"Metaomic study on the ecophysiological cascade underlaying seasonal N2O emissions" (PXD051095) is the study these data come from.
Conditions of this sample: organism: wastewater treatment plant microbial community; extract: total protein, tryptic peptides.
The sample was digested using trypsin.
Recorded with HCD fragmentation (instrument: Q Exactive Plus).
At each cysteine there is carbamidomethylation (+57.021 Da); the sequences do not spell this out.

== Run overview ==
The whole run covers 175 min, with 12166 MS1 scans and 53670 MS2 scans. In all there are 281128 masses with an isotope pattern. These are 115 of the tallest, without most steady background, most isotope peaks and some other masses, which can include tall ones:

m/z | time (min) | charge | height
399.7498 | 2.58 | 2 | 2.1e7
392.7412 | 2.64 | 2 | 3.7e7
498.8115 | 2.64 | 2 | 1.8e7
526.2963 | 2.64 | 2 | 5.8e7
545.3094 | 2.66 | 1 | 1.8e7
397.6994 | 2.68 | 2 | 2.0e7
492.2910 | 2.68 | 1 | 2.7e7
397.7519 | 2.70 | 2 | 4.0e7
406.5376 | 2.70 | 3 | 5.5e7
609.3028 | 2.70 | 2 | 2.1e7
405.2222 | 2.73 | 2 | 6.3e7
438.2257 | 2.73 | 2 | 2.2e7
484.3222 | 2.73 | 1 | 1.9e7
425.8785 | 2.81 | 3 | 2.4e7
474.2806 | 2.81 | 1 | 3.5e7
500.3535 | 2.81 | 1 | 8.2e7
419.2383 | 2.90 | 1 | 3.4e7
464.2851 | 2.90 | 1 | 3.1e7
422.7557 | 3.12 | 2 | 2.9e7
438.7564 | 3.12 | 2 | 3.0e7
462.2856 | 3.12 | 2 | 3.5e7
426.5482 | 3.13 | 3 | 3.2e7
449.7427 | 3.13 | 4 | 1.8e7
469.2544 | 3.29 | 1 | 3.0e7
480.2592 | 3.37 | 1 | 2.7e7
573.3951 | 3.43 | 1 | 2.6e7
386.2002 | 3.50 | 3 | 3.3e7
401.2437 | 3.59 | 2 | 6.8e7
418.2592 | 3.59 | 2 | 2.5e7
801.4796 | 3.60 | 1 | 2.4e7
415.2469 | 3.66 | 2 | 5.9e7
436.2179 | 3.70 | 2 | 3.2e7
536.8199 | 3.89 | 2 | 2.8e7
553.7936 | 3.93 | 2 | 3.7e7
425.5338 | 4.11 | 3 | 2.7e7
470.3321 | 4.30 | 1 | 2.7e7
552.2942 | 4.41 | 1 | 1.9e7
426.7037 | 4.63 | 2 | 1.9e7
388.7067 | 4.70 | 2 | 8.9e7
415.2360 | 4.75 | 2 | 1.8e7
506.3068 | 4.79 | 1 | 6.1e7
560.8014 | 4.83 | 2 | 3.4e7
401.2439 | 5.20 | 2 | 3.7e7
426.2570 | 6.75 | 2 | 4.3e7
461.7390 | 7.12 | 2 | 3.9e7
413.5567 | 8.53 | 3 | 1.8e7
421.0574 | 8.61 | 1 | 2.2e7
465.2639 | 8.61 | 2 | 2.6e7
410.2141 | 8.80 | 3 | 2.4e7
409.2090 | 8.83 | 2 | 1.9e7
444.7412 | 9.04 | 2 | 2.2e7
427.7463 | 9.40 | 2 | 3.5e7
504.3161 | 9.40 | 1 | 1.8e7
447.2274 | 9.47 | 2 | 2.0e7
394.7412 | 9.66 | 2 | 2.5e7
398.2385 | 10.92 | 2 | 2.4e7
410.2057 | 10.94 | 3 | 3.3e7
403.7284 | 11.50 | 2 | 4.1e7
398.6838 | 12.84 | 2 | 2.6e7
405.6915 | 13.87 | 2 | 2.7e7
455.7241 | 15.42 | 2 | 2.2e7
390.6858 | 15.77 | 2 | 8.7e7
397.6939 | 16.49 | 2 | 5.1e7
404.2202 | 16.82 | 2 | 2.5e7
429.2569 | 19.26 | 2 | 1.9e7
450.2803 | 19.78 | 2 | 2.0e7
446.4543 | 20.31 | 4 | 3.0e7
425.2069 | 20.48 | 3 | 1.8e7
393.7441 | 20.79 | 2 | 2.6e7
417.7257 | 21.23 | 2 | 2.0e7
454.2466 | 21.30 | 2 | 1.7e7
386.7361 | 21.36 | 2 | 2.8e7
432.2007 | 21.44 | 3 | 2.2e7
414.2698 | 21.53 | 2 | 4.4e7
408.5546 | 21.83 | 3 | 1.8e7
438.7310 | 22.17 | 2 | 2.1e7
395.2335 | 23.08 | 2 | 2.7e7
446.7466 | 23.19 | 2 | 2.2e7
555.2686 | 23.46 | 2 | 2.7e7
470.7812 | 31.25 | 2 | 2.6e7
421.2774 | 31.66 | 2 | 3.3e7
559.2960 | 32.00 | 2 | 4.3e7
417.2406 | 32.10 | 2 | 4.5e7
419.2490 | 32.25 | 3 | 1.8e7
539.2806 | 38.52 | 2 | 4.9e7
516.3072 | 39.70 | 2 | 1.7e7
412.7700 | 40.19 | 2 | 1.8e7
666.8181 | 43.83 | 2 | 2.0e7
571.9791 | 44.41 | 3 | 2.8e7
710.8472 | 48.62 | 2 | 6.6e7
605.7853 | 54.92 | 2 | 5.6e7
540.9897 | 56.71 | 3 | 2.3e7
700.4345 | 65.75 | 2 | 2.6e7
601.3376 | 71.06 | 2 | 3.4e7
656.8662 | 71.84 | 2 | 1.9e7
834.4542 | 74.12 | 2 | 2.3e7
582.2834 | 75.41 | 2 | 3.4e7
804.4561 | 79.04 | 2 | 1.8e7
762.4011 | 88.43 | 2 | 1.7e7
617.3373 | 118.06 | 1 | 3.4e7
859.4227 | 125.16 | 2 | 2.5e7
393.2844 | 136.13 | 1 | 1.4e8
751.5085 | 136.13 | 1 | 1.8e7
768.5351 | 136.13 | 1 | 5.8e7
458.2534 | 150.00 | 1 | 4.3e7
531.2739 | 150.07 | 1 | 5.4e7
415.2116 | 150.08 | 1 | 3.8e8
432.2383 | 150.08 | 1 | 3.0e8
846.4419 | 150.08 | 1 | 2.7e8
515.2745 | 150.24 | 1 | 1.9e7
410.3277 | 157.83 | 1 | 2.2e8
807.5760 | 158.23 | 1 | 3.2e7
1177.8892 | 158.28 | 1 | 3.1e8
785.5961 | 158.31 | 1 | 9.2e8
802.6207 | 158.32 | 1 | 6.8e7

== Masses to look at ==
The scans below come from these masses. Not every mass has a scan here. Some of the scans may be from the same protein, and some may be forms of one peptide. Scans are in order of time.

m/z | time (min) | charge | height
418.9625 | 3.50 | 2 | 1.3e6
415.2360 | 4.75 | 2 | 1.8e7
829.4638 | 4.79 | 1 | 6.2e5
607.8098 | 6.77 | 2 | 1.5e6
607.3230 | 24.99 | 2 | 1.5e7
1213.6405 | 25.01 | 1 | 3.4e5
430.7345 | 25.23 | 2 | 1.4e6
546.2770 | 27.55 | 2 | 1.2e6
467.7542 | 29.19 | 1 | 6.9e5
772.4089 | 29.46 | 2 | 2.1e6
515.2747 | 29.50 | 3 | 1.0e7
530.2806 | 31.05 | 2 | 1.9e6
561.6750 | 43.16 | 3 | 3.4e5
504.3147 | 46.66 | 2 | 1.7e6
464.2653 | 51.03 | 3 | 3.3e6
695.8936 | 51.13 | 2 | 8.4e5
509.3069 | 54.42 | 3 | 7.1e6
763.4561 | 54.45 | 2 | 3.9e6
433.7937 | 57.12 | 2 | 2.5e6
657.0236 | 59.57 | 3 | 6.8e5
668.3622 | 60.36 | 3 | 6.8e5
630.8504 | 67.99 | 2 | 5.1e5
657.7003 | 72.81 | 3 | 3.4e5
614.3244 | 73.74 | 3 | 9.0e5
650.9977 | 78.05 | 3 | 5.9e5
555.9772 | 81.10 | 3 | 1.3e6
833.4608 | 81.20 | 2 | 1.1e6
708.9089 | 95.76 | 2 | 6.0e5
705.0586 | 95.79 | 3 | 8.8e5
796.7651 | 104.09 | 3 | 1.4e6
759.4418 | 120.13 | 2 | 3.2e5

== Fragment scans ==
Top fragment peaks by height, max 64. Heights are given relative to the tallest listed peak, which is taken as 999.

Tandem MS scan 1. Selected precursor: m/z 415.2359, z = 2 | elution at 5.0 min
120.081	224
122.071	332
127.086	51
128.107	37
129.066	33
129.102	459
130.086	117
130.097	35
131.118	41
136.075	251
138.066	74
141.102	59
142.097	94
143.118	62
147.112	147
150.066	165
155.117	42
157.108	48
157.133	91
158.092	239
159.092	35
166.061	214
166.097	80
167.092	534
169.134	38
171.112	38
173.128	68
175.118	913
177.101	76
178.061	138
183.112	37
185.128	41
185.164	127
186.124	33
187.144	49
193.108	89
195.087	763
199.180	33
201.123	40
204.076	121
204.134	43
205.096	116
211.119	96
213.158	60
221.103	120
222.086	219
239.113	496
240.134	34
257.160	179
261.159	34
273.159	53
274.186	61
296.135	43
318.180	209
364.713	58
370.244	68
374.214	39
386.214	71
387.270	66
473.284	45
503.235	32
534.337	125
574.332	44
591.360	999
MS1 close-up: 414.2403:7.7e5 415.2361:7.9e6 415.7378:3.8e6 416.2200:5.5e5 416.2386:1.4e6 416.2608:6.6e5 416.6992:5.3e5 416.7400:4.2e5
Matches:
  THGFLVR, probability 0.99
Source protein: Large ribosomal subunit protein bL34 (rpmH, A0A6A7RTD3, Candidatus Accumulibacter)
What each peak is: imm. F 120.081 | y1-H2O 157.108 | y1-NH3 158.092 | y1 175.118 | a2 211.119 | b2-H2O 221.103 | b2 239.113 | y2-NH3 257.160 | y2 274.186 | b3 296.135 | GFL internal 318.180 | y6 2+ 364.713 | y3-NH3 370.244 | y3 387.270 | y4 534.337 | y5-NH3 574.332 | y5 591.360

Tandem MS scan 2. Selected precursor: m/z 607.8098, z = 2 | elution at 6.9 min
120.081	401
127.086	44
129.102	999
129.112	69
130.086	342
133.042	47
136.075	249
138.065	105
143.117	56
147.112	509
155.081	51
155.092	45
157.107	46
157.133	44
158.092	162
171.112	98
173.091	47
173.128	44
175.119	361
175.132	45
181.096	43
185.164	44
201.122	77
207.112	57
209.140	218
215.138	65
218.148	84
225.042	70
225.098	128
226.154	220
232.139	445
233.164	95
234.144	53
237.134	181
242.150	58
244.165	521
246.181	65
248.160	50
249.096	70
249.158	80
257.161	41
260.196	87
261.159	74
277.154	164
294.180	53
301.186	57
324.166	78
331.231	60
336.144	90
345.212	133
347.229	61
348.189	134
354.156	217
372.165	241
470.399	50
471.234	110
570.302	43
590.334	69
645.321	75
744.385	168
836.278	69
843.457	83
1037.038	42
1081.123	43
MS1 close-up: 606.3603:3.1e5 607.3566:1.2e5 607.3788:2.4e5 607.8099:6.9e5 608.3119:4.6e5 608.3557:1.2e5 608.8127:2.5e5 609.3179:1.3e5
Matches:
  FSHVVANDTPK, probability 0.99
Source protein: C4-dicarboxylate ABC transporter (CRU78_18980, A0A6A7RY35, Candidatus Accumulibacter)
What each peak is: imm. F 120.081 | y1-H2O 129.102 | y1-NH3 130.086 | y1 147.112 | a2 207.112 | y2-H2O 226.154 | y2 244.165 | SHV internal 324.166 | y3 345.212 | b3-H2O 354.156 | b3 372.165 | b4 471.234 | b5 570.302 | y6 645.321 | y7 744.385 | y8 843.457

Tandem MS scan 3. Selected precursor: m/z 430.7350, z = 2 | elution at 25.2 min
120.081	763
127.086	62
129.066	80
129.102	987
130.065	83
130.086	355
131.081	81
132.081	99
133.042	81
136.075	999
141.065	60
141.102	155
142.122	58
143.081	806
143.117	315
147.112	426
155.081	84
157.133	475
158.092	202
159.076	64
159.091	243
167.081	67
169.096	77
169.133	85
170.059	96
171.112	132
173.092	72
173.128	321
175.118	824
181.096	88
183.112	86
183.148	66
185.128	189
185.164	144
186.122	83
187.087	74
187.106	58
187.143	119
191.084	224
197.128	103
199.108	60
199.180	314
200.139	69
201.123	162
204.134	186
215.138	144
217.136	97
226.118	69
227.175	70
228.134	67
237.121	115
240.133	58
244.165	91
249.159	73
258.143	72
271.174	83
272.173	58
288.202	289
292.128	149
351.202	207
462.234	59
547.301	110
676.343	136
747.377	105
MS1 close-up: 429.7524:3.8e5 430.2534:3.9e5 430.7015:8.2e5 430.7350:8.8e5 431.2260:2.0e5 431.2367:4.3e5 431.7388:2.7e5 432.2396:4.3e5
Matches:
  LAEMQLR, probability 0.75
Source protein: Cytochrome P450 (IPN02_14975, A0A936NEF2, Candidatus Neomicrothrix), if the peptide is right
What each peak is: a2 157.133 | y1-NH3 158.092 | y1 175.118 | b2 185.128 | y2-NH3 271.174 | y2 288.202 | y4 547.301 | y5 676.343 | y6 747.377

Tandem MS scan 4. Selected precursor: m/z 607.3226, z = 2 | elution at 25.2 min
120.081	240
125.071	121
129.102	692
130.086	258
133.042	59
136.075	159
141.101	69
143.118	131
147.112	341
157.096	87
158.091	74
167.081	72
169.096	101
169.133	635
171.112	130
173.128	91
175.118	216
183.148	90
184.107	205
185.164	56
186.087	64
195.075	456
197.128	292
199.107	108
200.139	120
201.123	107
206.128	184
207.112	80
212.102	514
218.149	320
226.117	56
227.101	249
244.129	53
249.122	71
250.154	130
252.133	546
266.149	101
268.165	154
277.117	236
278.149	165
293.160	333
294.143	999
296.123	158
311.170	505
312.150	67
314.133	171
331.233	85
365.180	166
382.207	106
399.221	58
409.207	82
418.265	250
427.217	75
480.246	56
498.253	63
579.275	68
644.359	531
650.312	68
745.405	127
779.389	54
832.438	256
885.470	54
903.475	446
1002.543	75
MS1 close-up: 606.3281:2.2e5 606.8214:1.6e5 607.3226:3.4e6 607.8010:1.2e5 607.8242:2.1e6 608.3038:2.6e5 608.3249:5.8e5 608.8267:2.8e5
Matches:
  NPVASTPESIAK, probability 0.99
Source protein: Cytochrome c domain-containing protein (NSPZN2_30019, A0ABM8RDW4, Nitrospira defluvii)
What each peak is: y1-H2O 129.102 | y1-NH3 130.086 | VA-CO internal 143.118 | y1 147.112 | PV-CO internal 169.133 | VA internal 171.112 | a2 184.107 | b2-NH3 195.075 | PV internal 197.128 | TP internal 199.107 | y2-H2O 200.139 | y2-NH3 201.123 | b2 212.102 | y2 218.149 | PE internal 227.101 | PVA internal 268.165 | b3-H2O 293.160 | b3-NH3 294.143 | PES-H2O internal 296.123 | b3 311.170 | PES internal 314.133 | y3 331.233 | b4-NH3 365.180 | b4 382.207 | y4 418.265 | PESI internal 427.217 | PESIA internal 498.253 | y6 644.359 | b7-NH3 650.312 | y7 745.405 | y8 832.438 | y9-H2O 885.470 | y9 903.475 | y10 1002.543

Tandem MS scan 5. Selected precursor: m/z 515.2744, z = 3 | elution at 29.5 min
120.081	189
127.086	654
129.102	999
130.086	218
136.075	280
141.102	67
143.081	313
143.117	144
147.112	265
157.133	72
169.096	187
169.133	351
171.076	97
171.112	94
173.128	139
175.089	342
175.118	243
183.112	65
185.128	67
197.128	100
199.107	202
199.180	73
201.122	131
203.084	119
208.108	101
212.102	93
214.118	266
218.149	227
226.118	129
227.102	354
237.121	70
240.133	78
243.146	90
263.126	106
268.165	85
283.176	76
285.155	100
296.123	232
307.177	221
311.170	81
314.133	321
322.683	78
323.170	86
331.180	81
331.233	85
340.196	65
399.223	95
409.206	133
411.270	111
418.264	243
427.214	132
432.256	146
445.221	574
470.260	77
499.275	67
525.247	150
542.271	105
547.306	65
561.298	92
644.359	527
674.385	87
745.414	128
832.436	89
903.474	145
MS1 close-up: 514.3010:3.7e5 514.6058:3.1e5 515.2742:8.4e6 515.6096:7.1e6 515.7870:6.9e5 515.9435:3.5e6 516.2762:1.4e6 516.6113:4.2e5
Compared with scan 4, this peptide measures about 330.17 Da heavier. Shared peaks include scan 4's y1, y2, y3, y4, y6, y8 and y9. Moved by the same mass: scan 4's b2 to 542.271 (b5 here).
Matches:
  AMKNPVASTPESIAK, probability 0.99
Source protein: Cytochrome c domain-containing protein (NSPZN2_30019, A0ABM8RDW4, Nitrospira defluvii)
What each peak is: y1-H2O 129.102 | y1-NH3 130.086 | y1 147.112 | a2 175.089 | y2-NH3 201.122 | b2 203.084 | y2 218.149 | b5-NH3 2+ 263.126 | PVA internal 268.165 | PES-H2O internal 296.123 | NPV internal 311.170 | PES internal 314.133 | y6 2+ 322.683 | b3 331.180 | y3 331.233 | KNP internal 340.196 | y4 418.264 | b4-H2O 427.214 | b4 445.221 | b5-NH3 525.247 | b5 542.271 | y5 547.306 | y6 644.359 | y8 832.436 | y9 903.474

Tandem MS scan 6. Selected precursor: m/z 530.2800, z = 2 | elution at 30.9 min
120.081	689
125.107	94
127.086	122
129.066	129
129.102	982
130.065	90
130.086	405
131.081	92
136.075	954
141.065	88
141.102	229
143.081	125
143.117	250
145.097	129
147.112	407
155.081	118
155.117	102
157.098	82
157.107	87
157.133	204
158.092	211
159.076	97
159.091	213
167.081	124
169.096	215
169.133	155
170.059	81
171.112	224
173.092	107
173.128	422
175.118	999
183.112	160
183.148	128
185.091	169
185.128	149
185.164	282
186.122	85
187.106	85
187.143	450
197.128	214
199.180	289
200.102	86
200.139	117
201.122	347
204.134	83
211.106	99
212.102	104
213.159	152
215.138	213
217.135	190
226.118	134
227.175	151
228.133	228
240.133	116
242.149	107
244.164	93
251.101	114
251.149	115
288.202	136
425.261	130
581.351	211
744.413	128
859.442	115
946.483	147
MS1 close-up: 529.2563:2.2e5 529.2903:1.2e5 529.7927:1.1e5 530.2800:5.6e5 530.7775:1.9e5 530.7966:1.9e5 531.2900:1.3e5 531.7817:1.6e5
Matches:
  LSDYGVHLR, probability 0.99
Source protein: Small ribosomal subunit protein uS4 (rpsD, A0ABX1TYX7, Candidatus Accumulibacter)
What each peak is: imm. Y 136.075 | y1-H2O 157.107 | y1-NH3 158.092 | a2 173.128 | y1 175.118 | b2-H2O 183.112 | b2 201.122 | y2 288.202 | y3 425.261 | y5 581.351 | y6 744.413 | y7 859.442

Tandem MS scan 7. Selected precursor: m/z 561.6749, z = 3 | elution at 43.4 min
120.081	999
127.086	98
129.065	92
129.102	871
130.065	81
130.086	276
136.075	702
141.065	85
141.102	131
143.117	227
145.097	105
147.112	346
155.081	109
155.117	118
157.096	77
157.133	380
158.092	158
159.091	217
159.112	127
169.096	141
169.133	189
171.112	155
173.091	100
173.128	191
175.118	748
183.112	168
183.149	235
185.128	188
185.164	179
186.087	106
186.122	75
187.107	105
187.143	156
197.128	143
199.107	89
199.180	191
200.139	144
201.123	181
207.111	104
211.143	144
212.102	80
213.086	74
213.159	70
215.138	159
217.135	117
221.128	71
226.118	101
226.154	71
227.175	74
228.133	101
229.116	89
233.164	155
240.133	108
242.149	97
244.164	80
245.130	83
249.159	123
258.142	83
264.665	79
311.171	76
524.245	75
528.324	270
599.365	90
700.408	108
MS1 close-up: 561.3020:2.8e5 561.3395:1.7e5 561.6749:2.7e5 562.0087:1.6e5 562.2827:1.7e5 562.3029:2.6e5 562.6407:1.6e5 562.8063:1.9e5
Matches:
  KPIVGFIAGVTAPAGKR with an M+1 precursor, probability 0.75
Source protein: Succinate--CoA ligase [ADP-forming] subunit alpha (sucD, A0A5S4EK26, Candidatus Accumulibacter), if the peptide is right
What each peak is: imm. F 120.081 | y1-NH3 158.092 | y1 175.118 | b4-NH3 2+ 211.143 | PAG internal 226.118 | b2 226.154 | AGV internal 228.133 | APA internal 240.133 | IAG internal 242.149 | GVT internal 258.142 | y5 2+ 264.665 | y5 528.324 | y6 599.365 | y7 700.408

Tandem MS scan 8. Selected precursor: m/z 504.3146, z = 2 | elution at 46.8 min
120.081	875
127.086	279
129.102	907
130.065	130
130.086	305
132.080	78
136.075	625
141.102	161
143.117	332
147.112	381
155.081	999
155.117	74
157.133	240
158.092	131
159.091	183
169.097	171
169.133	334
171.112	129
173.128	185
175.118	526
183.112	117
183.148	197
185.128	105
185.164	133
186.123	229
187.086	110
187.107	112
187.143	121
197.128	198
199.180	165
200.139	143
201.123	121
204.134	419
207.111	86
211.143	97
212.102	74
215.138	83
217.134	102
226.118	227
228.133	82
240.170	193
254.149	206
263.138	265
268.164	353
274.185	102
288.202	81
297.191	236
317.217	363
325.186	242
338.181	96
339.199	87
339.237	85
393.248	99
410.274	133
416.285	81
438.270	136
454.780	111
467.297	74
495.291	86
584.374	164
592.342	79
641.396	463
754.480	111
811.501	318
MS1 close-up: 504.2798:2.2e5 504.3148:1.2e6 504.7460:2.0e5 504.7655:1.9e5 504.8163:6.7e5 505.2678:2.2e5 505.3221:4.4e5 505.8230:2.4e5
Matches:
  VPGIGPAVLGK, probability 0.99
Source protein: ComE operon protein 1 (comEA, A0A080M2D9, Candidatus Accumulibacter)
What each peak is: y1-H2O 129.102 | y1-NH3 130.086 | y1 147.112 | a2 169.133 | y2-H2O 186.123 | y2-NH3 187.107 | b2 197.128 | y2 204.134 | GPA internal 226.118 | GIG internal 228.133 | b3 254.149 | PGI internal 268.164 | y3 317.217 | PGIG internal 325.186 | IGPA internal 339.199 | y4 416.285 | PAVLG internal 438.270 | y10 2+ 454.780 | y6 584.374 | b7 592.342 | y7 641.396 | y8 754.480 | y9 811.501

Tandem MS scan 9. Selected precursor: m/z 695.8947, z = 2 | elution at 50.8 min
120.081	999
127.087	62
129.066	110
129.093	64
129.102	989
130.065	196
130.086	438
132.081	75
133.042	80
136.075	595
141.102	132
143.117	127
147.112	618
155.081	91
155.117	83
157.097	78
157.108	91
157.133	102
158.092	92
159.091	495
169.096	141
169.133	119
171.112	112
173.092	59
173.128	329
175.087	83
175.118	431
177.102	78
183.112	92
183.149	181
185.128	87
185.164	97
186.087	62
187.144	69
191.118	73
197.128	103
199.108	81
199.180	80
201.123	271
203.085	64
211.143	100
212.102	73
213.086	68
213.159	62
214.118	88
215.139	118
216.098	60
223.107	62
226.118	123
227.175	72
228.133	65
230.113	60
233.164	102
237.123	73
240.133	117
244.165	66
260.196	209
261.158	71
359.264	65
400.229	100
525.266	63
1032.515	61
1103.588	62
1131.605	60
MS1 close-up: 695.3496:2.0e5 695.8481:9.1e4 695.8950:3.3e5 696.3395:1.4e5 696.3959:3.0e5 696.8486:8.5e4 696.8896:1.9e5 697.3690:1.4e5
Matches:
  RKDGELFWVIK, probability 0.90
Source protein: Cytochrome c domain-containing protein (NSPZN2_30019, A0ABM8RDW4, Nitrospira defluvii)
What each peak is: imm. F 120.081 | y1-H2O 129.102 | y1-NH3 130.086 | y1 147.112 | imm. W 159.091 | y2 260.196 | y3 359.264 | b3 400.229 | b8 1032.515

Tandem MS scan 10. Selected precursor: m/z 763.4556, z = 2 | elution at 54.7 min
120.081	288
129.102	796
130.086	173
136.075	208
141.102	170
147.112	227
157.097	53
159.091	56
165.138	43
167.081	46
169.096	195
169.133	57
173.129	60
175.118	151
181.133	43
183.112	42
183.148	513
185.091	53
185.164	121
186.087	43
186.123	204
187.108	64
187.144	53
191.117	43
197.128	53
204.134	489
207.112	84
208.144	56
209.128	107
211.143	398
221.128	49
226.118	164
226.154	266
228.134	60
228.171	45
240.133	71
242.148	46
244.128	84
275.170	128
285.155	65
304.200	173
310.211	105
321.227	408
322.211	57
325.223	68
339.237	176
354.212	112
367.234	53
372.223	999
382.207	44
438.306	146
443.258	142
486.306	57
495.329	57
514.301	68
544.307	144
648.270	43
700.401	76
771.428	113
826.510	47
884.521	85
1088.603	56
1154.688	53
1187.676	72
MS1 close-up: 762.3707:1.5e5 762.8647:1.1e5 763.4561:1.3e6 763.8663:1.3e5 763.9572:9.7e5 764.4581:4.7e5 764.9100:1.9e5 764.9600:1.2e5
Matches:
  KPIVGFIAGVTAPAGK, probability 0.99
Source protein: Succinate--CoA ligase [ADP-forming] subunit alpha (sucD, A0A5S4EK26, Candidatus Accumulibacter)
What each peak is: imm. F 120.081 | y1-H2O 129.102 | y1-NH3 130.086 | AP-CO internal 141.102 | y1 147.112 | VG internal 157.097 | AP internal 169.096 | PI-CO internal 183.148 | y2-H2O 186.123 | y2-NH3 187.108 | y2 204.134 | b2-H2O 208.144 | b2-NH3 209.128 | PI internal 211.143 | PAG internal 226.118 | b2 226.154 | AGV internal 228.134 | APA internal 240.133 | IAG internal 242.148 | y3 275.170 | PIV internal 310.211 | b3-H2O 321.227 | b3-NH3 322.211 | b3 339.237 | y4-H2O 354.212 | PIVG internal 367.234 | y4 372.223 | b4 438.306 | y5 443.258 | b5 495.329 | PIVGF internal 514.301 | y6 544.307 | y8 700.401 | y9 771.428 | b8 826.510 | y10 884.521 | y12 1088.603 | b12 1154.688 | y13 1187.676

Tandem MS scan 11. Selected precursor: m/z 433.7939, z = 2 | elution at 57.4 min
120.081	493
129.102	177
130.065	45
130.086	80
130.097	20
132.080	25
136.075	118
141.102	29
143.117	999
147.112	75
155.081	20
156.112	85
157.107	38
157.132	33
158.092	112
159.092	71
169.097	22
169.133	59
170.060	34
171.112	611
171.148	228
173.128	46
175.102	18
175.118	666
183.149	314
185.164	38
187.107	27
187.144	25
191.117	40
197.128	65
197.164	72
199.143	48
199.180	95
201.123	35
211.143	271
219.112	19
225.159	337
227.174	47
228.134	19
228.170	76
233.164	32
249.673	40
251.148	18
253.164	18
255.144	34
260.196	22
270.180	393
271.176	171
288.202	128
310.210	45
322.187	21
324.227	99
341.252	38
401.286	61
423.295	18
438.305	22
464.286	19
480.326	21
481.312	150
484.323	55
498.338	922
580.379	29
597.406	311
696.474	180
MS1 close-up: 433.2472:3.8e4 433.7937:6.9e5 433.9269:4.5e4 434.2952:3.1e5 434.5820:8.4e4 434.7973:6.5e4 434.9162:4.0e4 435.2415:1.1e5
Matches:
  GLVVPIIR, probability 0.50
  GLVVPILR, probability 0.50
Source protein: Dihydrolipoyllysine-residue succinyltransferase component of 2-oxoglutarate dehydrogenase complex (odhB, A0ABX1TSI6, Candidatus Accumulibacter)
What each peak is for the first candidate: a2 143.117 | y1-H2O 157.107 | y1-NH3 158.092 | VP-CO internal 169.133 | b2 171.112 | VV-CO internal 171.148 | y1 175.118 | PI-CO internal 183.149 | VP internal 197.128 | VV internal 199.143 | II-CO internal 199.180 | PI internal 211.143 | II internal 227.174 | y4 2+ 249.673 | b3 270.180 | y2-NH3 271.176 | y2 288.202 | VPI internal 310.210 | PII internal 324.227 | y3 401.286 | VPII internal 423.295 | y4-H2O 480.326 | y4-NH3 481.312 | y4 498.338 | y5-NH3 580.379 | y5 597.406 | y6 696.474

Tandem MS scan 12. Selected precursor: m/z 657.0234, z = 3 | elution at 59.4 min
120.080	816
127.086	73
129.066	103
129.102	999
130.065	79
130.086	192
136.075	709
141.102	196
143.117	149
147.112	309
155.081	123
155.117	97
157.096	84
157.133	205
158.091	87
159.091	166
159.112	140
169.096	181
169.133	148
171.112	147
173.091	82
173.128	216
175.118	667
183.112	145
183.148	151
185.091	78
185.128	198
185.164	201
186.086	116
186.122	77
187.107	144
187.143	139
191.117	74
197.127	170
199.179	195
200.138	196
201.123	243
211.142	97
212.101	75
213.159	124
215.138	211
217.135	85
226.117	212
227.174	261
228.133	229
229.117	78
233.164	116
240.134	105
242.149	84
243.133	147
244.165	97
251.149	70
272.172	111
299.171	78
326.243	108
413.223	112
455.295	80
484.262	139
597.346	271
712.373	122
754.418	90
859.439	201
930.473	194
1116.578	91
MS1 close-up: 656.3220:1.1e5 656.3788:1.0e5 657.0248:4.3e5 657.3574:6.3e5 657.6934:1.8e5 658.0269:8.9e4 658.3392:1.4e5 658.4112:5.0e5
Matches:
  KALAAGGQGVSVAFDLATHR, probability 0.99
Source protein: Methylmalonyl-CoA mutase (ACCUM_4111, A0A5S4EMK9, Candidatus Accumulibacter)
What each peak is: imm. F 120.080 | y1-NH3 158.091 | y1 175.118 | b2-NH3 183.112 | AGG internal 186.086 | b2 200.138 | y3 413.223 | b5 455.295 | y4 484.262 | y5 597.346 | y6 712.373 | b9 754.418 | y7 859.439 | y8 930.473 | y10 1116.578

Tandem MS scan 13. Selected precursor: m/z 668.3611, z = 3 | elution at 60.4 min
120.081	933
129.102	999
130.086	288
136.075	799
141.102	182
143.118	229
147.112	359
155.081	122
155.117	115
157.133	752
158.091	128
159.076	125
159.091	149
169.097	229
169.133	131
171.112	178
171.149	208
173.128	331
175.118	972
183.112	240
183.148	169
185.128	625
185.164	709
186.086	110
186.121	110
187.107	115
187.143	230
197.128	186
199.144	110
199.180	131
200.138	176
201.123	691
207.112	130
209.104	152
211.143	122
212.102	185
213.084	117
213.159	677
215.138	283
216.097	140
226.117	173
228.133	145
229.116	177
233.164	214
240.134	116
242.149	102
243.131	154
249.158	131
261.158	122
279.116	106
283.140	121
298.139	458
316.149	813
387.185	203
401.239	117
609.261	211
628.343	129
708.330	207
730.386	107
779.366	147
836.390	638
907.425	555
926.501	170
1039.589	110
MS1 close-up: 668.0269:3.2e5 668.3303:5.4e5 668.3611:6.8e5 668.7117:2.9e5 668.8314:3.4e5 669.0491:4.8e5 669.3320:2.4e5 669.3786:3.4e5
Matches:
  LAIENDVHAIGVSSLAAGHK with an M+1 precursor, probability 0.60
Source protein: a variant or close relative of Methylmalonyl-CoA mutase (ACCUM_4111, A0A5S4EMK9, Candidatus Accumulibacter), if the peptide is right
What each peak is: y1-H2O 129.102 | y1-NH3 130.086 | y1 147.112 | a2 157.133 | b2 185.128 | y10 926.501 | y11 1039.589

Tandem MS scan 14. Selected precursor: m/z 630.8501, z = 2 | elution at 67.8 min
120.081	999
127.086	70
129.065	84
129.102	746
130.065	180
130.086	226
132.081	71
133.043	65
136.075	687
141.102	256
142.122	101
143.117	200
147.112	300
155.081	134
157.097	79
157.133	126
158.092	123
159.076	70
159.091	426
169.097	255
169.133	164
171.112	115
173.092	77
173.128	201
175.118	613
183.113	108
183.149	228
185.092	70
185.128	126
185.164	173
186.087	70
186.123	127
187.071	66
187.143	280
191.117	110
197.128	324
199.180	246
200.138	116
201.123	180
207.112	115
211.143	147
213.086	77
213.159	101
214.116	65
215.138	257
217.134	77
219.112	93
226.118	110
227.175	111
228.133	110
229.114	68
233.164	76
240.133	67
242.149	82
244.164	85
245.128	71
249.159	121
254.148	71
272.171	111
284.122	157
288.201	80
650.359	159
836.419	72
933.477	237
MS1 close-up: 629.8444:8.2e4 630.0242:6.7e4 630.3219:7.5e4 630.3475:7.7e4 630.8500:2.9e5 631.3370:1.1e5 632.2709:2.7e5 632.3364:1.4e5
Matches:
  LTIPADLAYGAR, probability 0.90
Source protein: Peptidyl-prolyl cis-trans isomerase (ACCUM_1807, A0A5S4ES03, Candidatus Accumulibacter)
What each peak is: imm. Y 136.075 | y1-NH3 158.092 | y1 175.118 | a2 187.143 | b2-H2O 197.128 | b2 215.138 | PAD internal 284.122 | y6 650.359 | y8 836.419 | y9 933.477

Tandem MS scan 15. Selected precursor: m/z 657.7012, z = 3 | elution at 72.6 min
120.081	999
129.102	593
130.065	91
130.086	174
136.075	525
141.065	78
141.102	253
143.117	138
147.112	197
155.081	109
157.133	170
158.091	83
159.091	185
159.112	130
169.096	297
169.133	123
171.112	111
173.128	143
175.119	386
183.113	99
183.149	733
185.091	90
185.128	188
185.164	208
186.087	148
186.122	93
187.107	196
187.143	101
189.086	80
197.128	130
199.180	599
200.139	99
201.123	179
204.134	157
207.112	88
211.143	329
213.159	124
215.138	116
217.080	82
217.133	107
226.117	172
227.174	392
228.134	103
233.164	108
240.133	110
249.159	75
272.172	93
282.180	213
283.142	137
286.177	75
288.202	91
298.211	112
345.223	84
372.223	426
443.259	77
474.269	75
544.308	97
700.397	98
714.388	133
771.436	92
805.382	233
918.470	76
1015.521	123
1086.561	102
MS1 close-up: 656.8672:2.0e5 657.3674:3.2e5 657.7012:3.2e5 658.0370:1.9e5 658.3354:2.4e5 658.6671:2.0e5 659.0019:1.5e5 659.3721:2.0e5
Matches:
  ANMQKPIVGFIAGVTAPAGK with an M+1 precursor, probability 0.90
Source protein: Succinate--CoA ligase [ADP-forming] subunit alpha (sucD, A0A5S4EK26, Candidatus Accumulibacter)
What each peak is: imm. F 120.081 | y1-H2O 129.102 | y1-NH3 130.086 | y1 147.112 | a2 158.091 | b2 186.087 | y2-H2O 186.122 | y2-NH3 187.107 | y2 204.134 | PAG internal 226.117 | AGV internal 228.134 | APA internal 240.133 | y4 372.223 | y5 443.259 | y6 544.308 | y8 700.397 | y9 771.436

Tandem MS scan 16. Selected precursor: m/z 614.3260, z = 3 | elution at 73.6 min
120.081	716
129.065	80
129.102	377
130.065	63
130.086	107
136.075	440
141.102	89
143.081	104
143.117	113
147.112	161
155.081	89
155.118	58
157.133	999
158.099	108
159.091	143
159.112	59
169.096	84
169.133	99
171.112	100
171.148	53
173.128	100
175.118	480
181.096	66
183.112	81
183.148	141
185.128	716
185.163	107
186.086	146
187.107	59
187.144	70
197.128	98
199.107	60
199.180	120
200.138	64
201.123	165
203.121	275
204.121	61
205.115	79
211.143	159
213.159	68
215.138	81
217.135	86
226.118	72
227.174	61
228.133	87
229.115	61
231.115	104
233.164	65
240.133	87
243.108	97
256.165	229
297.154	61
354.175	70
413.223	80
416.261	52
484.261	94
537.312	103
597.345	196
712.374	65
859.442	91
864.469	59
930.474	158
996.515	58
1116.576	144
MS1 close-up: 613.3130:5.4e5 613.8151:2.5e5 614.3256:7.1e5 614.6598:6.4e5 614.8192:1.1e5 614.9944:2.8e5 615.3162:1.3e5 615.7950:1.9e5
Against scan 12, the neutral mass is about 128.09 Da lighter. Recurring here: that scan's y1, y3, y4, y5, y6, y7, y8 and y10.
Matches:
  ALAAGGQGVSVAFDLATHR, probability 0.99
Source protein: Methylmalonyl-CoA mutase (ACCUM_4111, A0A5S4EMK9, Candidatus Accumulibacter)
What each peak is: imm. F 120.081 | AG internal 129.065 | AA internal 143.081 | VA-CO internal 143.117 | a2 157.133 | VS-CO internal 159.112 | VS-H2O internal 169.096 | VA internal 171.112 | y1 175.118 | b2 185.128 | GQ internal 186.086 | VS internal 187.107 | DL-CO internal 201.123 | DL internal 229.115 | GGQ internal 243.108 | b3 256.165 | y3 413.223 | y4 484.261 | y5 597.345 | y6 712.374 | y7 859.442 | y8 930.474 | y10 1116.576

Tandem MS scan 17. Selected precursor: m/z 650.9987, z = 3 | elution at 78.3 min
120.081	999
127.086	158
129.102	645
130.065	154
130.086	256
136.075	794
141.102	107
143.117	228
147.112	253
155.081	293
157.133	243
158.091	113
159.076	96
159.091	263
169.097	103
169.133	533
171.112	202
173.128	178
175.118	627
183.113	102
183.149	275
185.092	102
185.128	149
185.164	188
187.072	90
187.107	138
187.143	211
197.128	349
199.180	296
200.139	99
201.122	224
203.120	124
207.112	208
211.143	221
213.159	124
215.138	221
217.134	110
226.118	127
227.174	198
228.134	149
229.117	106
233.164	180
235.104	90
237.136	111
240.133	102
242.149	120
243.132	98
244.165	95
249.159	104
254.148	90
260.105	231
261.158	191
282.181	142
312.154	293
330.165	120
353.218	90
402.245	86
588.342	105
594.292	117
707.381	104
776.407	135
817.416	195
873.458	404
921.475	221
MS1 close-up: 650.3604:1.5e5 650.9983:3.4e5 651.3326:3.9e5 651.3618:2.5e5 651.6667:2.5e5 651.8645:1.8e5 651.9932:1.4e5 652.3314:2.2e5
Matches:
  HVIAGWEEGVPGMSVGGIR, probability 0.90
Source protein: Peptidyl-prolyl cis-trans isomerase (ACCUM_1807, A0A5S4ES03, Candidatus Accumulibacter)
What each peak is: y1-NH3 158.091 | imm. W 159.091 | y1 175.118 | b2 237.136 | y4 402.245 | y6 588.342 | y8 776.407 | y9 873.458

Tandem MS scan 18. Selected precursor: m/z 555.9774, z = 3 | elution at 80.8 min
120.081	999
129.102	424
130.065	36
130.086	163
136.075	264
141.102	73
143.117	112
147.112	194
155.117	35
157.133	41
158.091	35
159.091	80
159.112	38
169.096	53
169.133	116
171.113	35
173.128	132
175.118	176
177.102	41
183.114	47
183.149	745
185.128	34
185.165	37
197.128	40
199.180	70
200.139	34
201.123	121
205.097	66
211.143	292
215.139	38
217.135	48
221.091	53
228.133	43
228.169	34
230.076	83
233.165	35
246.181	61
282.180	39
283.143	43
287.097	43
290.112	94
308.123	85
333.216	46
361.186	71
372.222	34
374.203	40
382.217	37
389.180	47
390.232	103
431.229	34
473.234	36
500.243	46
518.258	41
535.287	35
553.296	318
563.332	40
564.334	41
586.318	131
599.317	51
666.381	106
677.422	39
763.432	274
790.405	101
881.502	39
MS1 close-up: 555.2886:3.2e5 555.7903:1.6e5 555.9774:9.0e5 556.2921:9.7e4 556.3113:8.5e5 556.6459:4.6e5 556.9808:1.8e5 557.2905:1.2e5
Matches:
  KAGESIFGIPIYGSVK, probability 0.99
Source protein: Succinate--CoA ligase [ADP-forming] subunit alpha (sucD, A0A5S4EK26, Candidatus Accumulibacter)
What each peak is: b3-H2O 2+ 120.081 | y1-H2O 129.102 | y1-NH3 130.086 | imm. Y 136.075 | GI-CO internal 143.117 | y1 147.112 | GI internal 171.113 | SI-CO internal 173.128 | FG-CO internal 177.102 | b2-NH3 183.114 | IP-CO internal 183.149 | b2 200.139 | SI internal 201.123 | FG internal 205.097 | IP internal 211.143 | YG internal 221.091 | y2-H2O 228.169 | y2 246.181 | YGS-H2O internal 290.112 | YGS internal 308.123 | y3 333.216 | y4-H2O 372.222 | PIY internal 374.203 | y7 2+ 382.217 | y4 390.232 | PIYG internal 431.229 | b5 473.234 | PIYGS internal 518.258 | y5-H2O 535.287 | y5 553.296 | b6 586.318 | y6 666.381 | y7 763.432 | b8 790.405

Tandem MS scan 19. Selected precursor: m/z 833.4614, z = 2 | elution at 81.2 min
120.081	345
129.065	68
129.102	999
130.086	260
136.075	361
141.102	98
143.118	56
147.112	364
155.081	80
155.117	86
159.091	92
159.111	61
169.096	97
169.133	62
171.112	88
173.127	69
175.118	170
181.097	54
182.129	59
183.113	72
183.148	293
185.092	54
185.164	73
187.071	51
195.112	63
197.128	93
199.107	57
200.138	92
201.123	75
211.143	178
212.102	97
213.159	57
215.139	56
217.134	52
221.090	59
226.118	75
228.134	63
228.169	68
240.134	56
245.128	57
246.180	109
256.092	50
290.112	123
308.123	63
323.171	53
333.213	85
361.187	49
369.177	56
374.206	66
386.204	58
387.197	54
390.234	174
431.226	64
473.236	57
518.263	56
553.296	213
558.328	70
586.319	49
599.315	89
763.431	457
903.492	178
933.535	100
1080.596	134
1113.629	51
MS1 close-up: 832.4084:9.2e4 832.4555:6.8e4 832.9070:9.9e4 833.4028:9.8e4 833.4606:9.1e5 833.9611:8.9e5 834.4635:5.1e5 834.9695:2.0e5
Same neutral mass as scan 18, in a different charge state and at about the same time. Shared peaks include scan 18's b5, b6, y1, y2, y3, y4, y5 and y7.
Matches:
  KAGESIFGIPIYGSVK, probability 0.99
Source protein: Succinate--CoA ligase [ADP-forming] subunit alpha (sucD, A0A5S4EK26, Candidatus Accumulibacter)
What each peak is: imm. F 120.081 | AG internal 129.065 | y1-H2O 129.102 | y1-NH3 130.086 | imm. Y 136.075 | GI-CO internal 143.118 | y1 147.112 | GI internal 171.112 | SI-CO internal 173.127 | b2-H2O 182.129 | b2-NH3 183.113 | IP-CO internal 183.148 | GE internal 187.071 | b2 200.138 | SI internal 201.123 | IP internal 211.143 | YG internal 221.090 | y2-H2O 228.169 | b3-NH3 240.134 | y2 246.180 | YGS-H2O internal 290.112 | YGS internal 308.123 | y3 333.213 | b4-NH3 369.177 | PIY internal 374.206 | b4 386.204 | b8-NH3 2+ 387.197 | y4 390.234 | PIYG internal 431.226 | b5 473.236 | PIYGS internal 518.263 | y5 553.296 | b6 586.319 | y7 763.431 | b9 903.492 | y9 933.535 | y10 1080.596 | b11 1113.629

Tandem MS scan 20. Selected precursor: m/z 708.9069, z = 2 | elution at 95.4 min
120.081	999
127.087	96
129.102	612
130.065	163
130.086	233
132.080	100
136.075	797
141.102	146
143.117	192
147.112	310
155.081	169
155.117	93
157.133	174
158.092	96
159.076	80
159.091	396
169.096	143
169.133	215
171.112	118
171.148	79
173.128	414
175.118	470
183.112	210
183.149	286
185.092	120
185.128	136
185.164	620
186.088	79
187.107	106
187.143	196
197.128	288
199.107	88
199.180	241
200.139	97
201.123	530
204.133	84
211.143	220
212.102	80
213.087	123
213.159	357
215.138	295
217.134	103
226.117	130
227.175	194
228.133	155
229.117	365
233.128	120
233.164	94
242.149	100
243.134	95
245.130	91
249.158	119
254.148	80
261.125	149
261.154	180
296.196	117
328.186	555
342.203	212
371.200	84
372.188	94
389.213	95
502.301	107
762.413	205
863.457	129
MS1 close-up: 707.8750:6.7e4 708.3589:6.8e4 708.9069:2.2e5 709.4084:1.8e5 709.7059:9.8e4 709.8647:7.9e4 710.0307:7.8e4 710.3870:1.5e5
Matches:
  VLDLLTPYLQGGK, probability 0.99
Source protein: ATP synthase subunit beta (atpD, R4YVN3, Candidatus Neomicrothrix)
What each peak is: y1-H2O 129.102 | y1-NH3 130.086 | imm. Y 136.075 | y1 147.112 | a2 185.164 | y2-NH3 187.107 | y2 204.133 | b2 213.159 | y3 261.154 | b3 328.186 | LDL internal 342.203 | y4-H2O 371.200 | y4-NH3 372.188 | y4 389.213 | y5 502.301 | y7 762.413 | y8 863.457

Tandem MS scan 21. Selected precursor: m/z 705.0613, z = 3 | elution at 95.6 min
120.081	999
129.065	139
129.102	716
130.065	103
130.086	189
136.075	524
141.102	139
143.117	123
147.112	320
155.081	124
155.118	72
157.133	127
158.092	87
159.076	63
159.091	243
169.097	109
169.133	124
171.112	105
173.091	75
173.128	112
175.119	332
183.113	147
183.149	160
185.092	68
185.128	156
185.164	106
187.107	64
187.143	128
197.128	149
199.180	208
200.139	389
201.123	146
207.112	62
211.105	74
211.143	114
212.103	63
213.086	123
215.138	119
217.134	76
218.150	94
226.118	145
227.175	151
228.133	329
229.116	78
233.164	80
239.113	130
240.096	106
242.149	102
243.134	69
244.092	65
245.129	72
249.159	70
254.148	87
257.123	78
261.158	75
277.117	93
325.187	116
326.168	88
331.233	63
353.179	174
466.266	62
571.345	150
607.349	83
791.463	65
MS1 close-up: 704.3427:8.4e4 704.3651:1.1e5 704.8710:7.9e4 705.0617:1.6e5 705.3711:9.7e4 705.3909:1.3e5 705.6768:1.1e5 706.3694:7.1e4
Matches:
  NIKPGVATGDQLQAIFELAK, probability 0.75
Source protein: Fructose-bisphosphate aldolase (CRU78_16185, A0A6A7RWX5, Candidatus Accumulibacter), if the peptide is right
What each peak is: imm. F 120.081 | y1-H2O 129.102 | y1-NH3 130.086 | y1 147.112 | a2 200.139 | y2-NH3 201.123 | b2-NH3 211.105 | y2 218.150 | b2 228.133 | PGV internal 254.148 | PGVA internal 325.187 | y3 331.233 | y5 607.349 | y7 791.463

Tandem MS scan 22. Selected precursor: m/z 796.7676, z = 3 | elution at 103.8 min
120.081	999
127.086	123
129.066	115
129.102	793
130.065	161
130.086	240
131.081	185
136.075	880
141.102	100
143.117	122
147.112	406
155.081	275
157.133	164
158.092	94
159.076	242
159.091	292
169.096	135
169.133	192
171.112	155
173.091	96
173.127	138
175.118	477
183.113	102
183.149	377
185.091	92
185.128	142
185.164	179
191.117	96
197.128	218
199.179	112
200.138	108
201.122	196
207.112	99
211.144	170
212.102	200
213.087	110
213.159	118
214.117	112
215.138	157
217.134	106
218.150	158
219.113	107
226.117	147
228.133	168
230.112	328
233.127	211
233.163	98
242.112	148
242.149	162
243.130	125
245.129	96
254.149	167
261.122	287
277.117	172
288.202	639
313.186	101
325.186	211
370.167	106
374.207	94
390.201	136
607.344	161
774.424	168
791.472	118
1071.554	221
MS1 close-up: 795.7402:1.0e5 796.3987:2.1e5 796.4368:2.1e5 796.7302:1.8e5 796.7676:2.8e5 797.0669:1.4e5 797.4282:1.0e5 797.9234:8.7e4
Matches:
  SATQIKPGVATGDELQAIFELAK with an M+1 precursor, probability 0.60
Source protein: Fructose-bisphosphate aldolase (ACCUM_2956, A0A5S4EQB9, Candidatus Accumulibacter), if the peptide is right
What each peak is: imm. F 120.081 | y1-H2O 129.102 | y1-NH3 130.086 | a2 131.081 | y1 147.112 | b2 159.076 | y2-H2O 200.138 | y2-NH3 201.122 | ATG-H2O internal 212.102 | y2 218.150 | GVA internal 228.133 | ATG internal 230.112 | b3-H2O 242.112 | PGV internal 254.149 | LQA internal 313.186 | PGVA internal 325.186 | b4-H2O 370.167 | IFE internal 390.201 | y5 607.344 | y7 791.472

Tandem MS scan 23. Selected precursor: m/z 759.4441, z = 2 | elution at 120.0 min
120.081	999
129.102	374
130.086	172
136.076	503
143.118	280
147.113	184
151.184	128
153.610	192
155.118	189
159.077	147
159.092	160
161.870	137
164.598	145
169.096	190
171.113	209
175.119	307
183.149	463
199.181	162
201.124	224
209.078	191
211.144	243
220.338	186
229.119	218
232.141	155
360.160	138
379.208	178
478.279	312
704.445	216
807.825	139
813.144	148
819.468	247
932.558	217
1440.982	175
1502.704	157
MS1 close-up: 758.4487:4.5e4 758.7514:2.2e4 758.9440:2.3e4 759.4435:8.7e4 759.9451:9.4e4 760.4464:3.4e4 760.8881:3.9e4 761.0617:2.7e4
Matches:
  LGTNSLLDLIVFGR, probability 0.90
Source protein: Succinate dehydrogenase flavoprotein subunit (AAW31_02760, A0A0F7KBI9, Nitrosomonas communis)
What each peak is: imm. F 120.081 | a2 143.118 | b2 171.113 | y1 175.119 | y2 232.141 | y3 379.208 | y4 478.279 | y6 704.445 | y7 819.468 | y8 932.558

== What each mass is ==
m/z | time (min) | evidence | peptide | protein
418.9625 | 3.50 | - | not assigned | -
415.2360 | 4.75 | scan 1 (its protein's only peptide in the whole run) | THGFLVR | rpmH (rests on one peptide)
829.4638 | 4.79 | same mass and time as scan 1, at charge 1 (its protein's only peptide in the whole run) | THGFLVR | rpmH (rests on one peptide)
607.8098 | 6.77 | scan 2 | FSHVVANDTPK | C4-dicarboxylate ABC transporter (A0A6A7RY35)
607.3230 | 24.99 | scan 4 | NPVASTPESIAK | Cytochrome c domain-containing protein (A0ABM8RDW4)
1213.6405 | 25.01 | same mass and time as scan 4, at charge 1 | NPVASTPESIAK | Cytochrome c domain-containing protein (A0ABM8RDW4)
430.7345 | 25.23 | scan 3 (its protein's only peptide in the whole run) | LAEMQLR (uncertain) | Cytochrome P450 (A0A936NEF2), if the peptide is right (rests on one peptide)
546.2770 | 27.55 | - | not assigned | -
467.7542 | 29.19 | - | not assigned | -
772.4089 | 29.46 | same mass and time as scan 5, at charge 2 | AMKNPVASTPESIAK | Cytochrome c domain-containing protein (A0ABM8RDW4)
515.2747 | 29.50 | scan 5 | AMKNPVASTPESIAK | Cytochrome c domain-containing protein (A0ABM8RDW4)
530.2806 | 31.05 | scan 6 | LSDYGVHLR | rpsD
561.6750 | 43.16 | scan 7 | KPIVGFIAGVTAPAGKR with an M+1 precursor (uncertain) | sucD, if the peptide is right
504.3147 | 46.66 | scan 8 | VPGIGPAVLGK | comEA
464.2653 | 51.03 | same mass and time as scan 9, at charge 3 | RKDGELFWVIK | Cytochrome c domain-containing protein (A0ABM8RDW4)
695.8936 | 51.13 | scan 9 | RKDGELFWVIK | Cytochrome c domain-containing protein (A0ABM8RDW4)
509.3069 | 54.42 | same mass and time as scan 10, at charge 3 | KPIVGFIAGVTAPAGK | sucD
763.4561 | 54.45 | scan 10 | KPIVGFIAGVTAPAGK | sucD
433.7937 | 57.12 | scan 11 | GLVVPIIR (I or L uncertain) | odhB
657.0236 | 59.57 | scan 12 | KALAAGGQGVSVAFDLATHR | Methylmalonyl-CoA mutase (A0A5S4EMK9)
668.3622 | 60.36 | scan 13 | LAIENDVHAIGVSSLAAGHK with an M+1 precursor (uncertain) | a variant or close relative of Methylmalonyl-CoA mutase (A0A5S4EMK9), if the peptide is right
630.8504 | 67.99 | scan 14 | LTIPADLAYGAR | Peptidyl-prolyl cis-trans isomerase (A0A5S4ES03)
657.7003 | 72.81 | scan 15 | ANMQKPIVGFIAGVTAPAGK with an M+1 precursor | sucD
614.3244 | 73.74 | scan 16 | ALAAGGQGVSVAFDLATHR | Methylmalonyl-CoA mutase (A0A5S4EMK9)
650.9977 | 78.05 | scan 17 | HVIAGWEEGVPGMSVGGIR | Peptidyl-prolyl cis-trans isomerase (A0A5S4ES03)
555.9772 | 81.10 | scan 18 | KAGESIFGIPIYGSVK | sucD
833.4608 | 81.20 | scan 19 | KAGESIFGIPIYGSVK | sucD
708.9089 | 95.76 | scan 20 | VLDLLTPYLQGGK | atpD
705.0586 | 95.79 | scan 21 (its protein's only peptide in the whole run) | NIKPGVATGDQLQAIFELAK (uncertain) | Fructose-bisphosphate aldolase (A0A6A7RWX5), if the peptide is right (rests on one peptide)
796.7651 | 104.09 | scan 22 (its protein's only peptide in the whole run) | SATQIKPGVATGDELQAIFELAK with an M+1 precursor (uncertain) | Fructose-bisphosphate aldolase (A0A5S4EQB9), if the peptide is right (rests on one peptide)
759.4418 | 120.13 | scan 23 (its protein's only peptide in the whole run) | LGTNSLLDLIVFGR | Succinate dehydrogenase flavoprotein subunit (A0A0F7KBI9) (rests on one peptide)

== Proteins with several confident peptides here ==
- Scans 4, 5 and 9: 3 peptides of Cytochrome c domain-containing protein (NSPZN2_30019, A0ABM8RDW4, Nitrospira defluvii). These scans cover residues 44-58 and 103-113 of its 150 residues.
- Scans 10, 15, 18 and 19: 3 peptides of Succinate--CoA ligase [ADP-forming] subunit alpha (sucD, A0A5S4EK26, Candidatus Accumulibacter). These scans cover residues 46-61 and 233-252 of its 297 residues. Scan 7 may belong here too.
- Scans 12 and 16: 2 peptides of Methylmalonyl-CoA mutase (ACCUM_4111, A0A5S4EMK9, Candidatus Accumulibacter). These scans cover residues 102-121 of its 724 residues. Scan 13 may belong here too.
- Scans 14 and 17: 2 peptides of Peptidyl-prolyl cis-trans isomerase (ACCUM_1807, A0A5S4ES03, Candidatus Accumulibacter). These scans cover residues 31-49 and 51-62 of its 84 residues.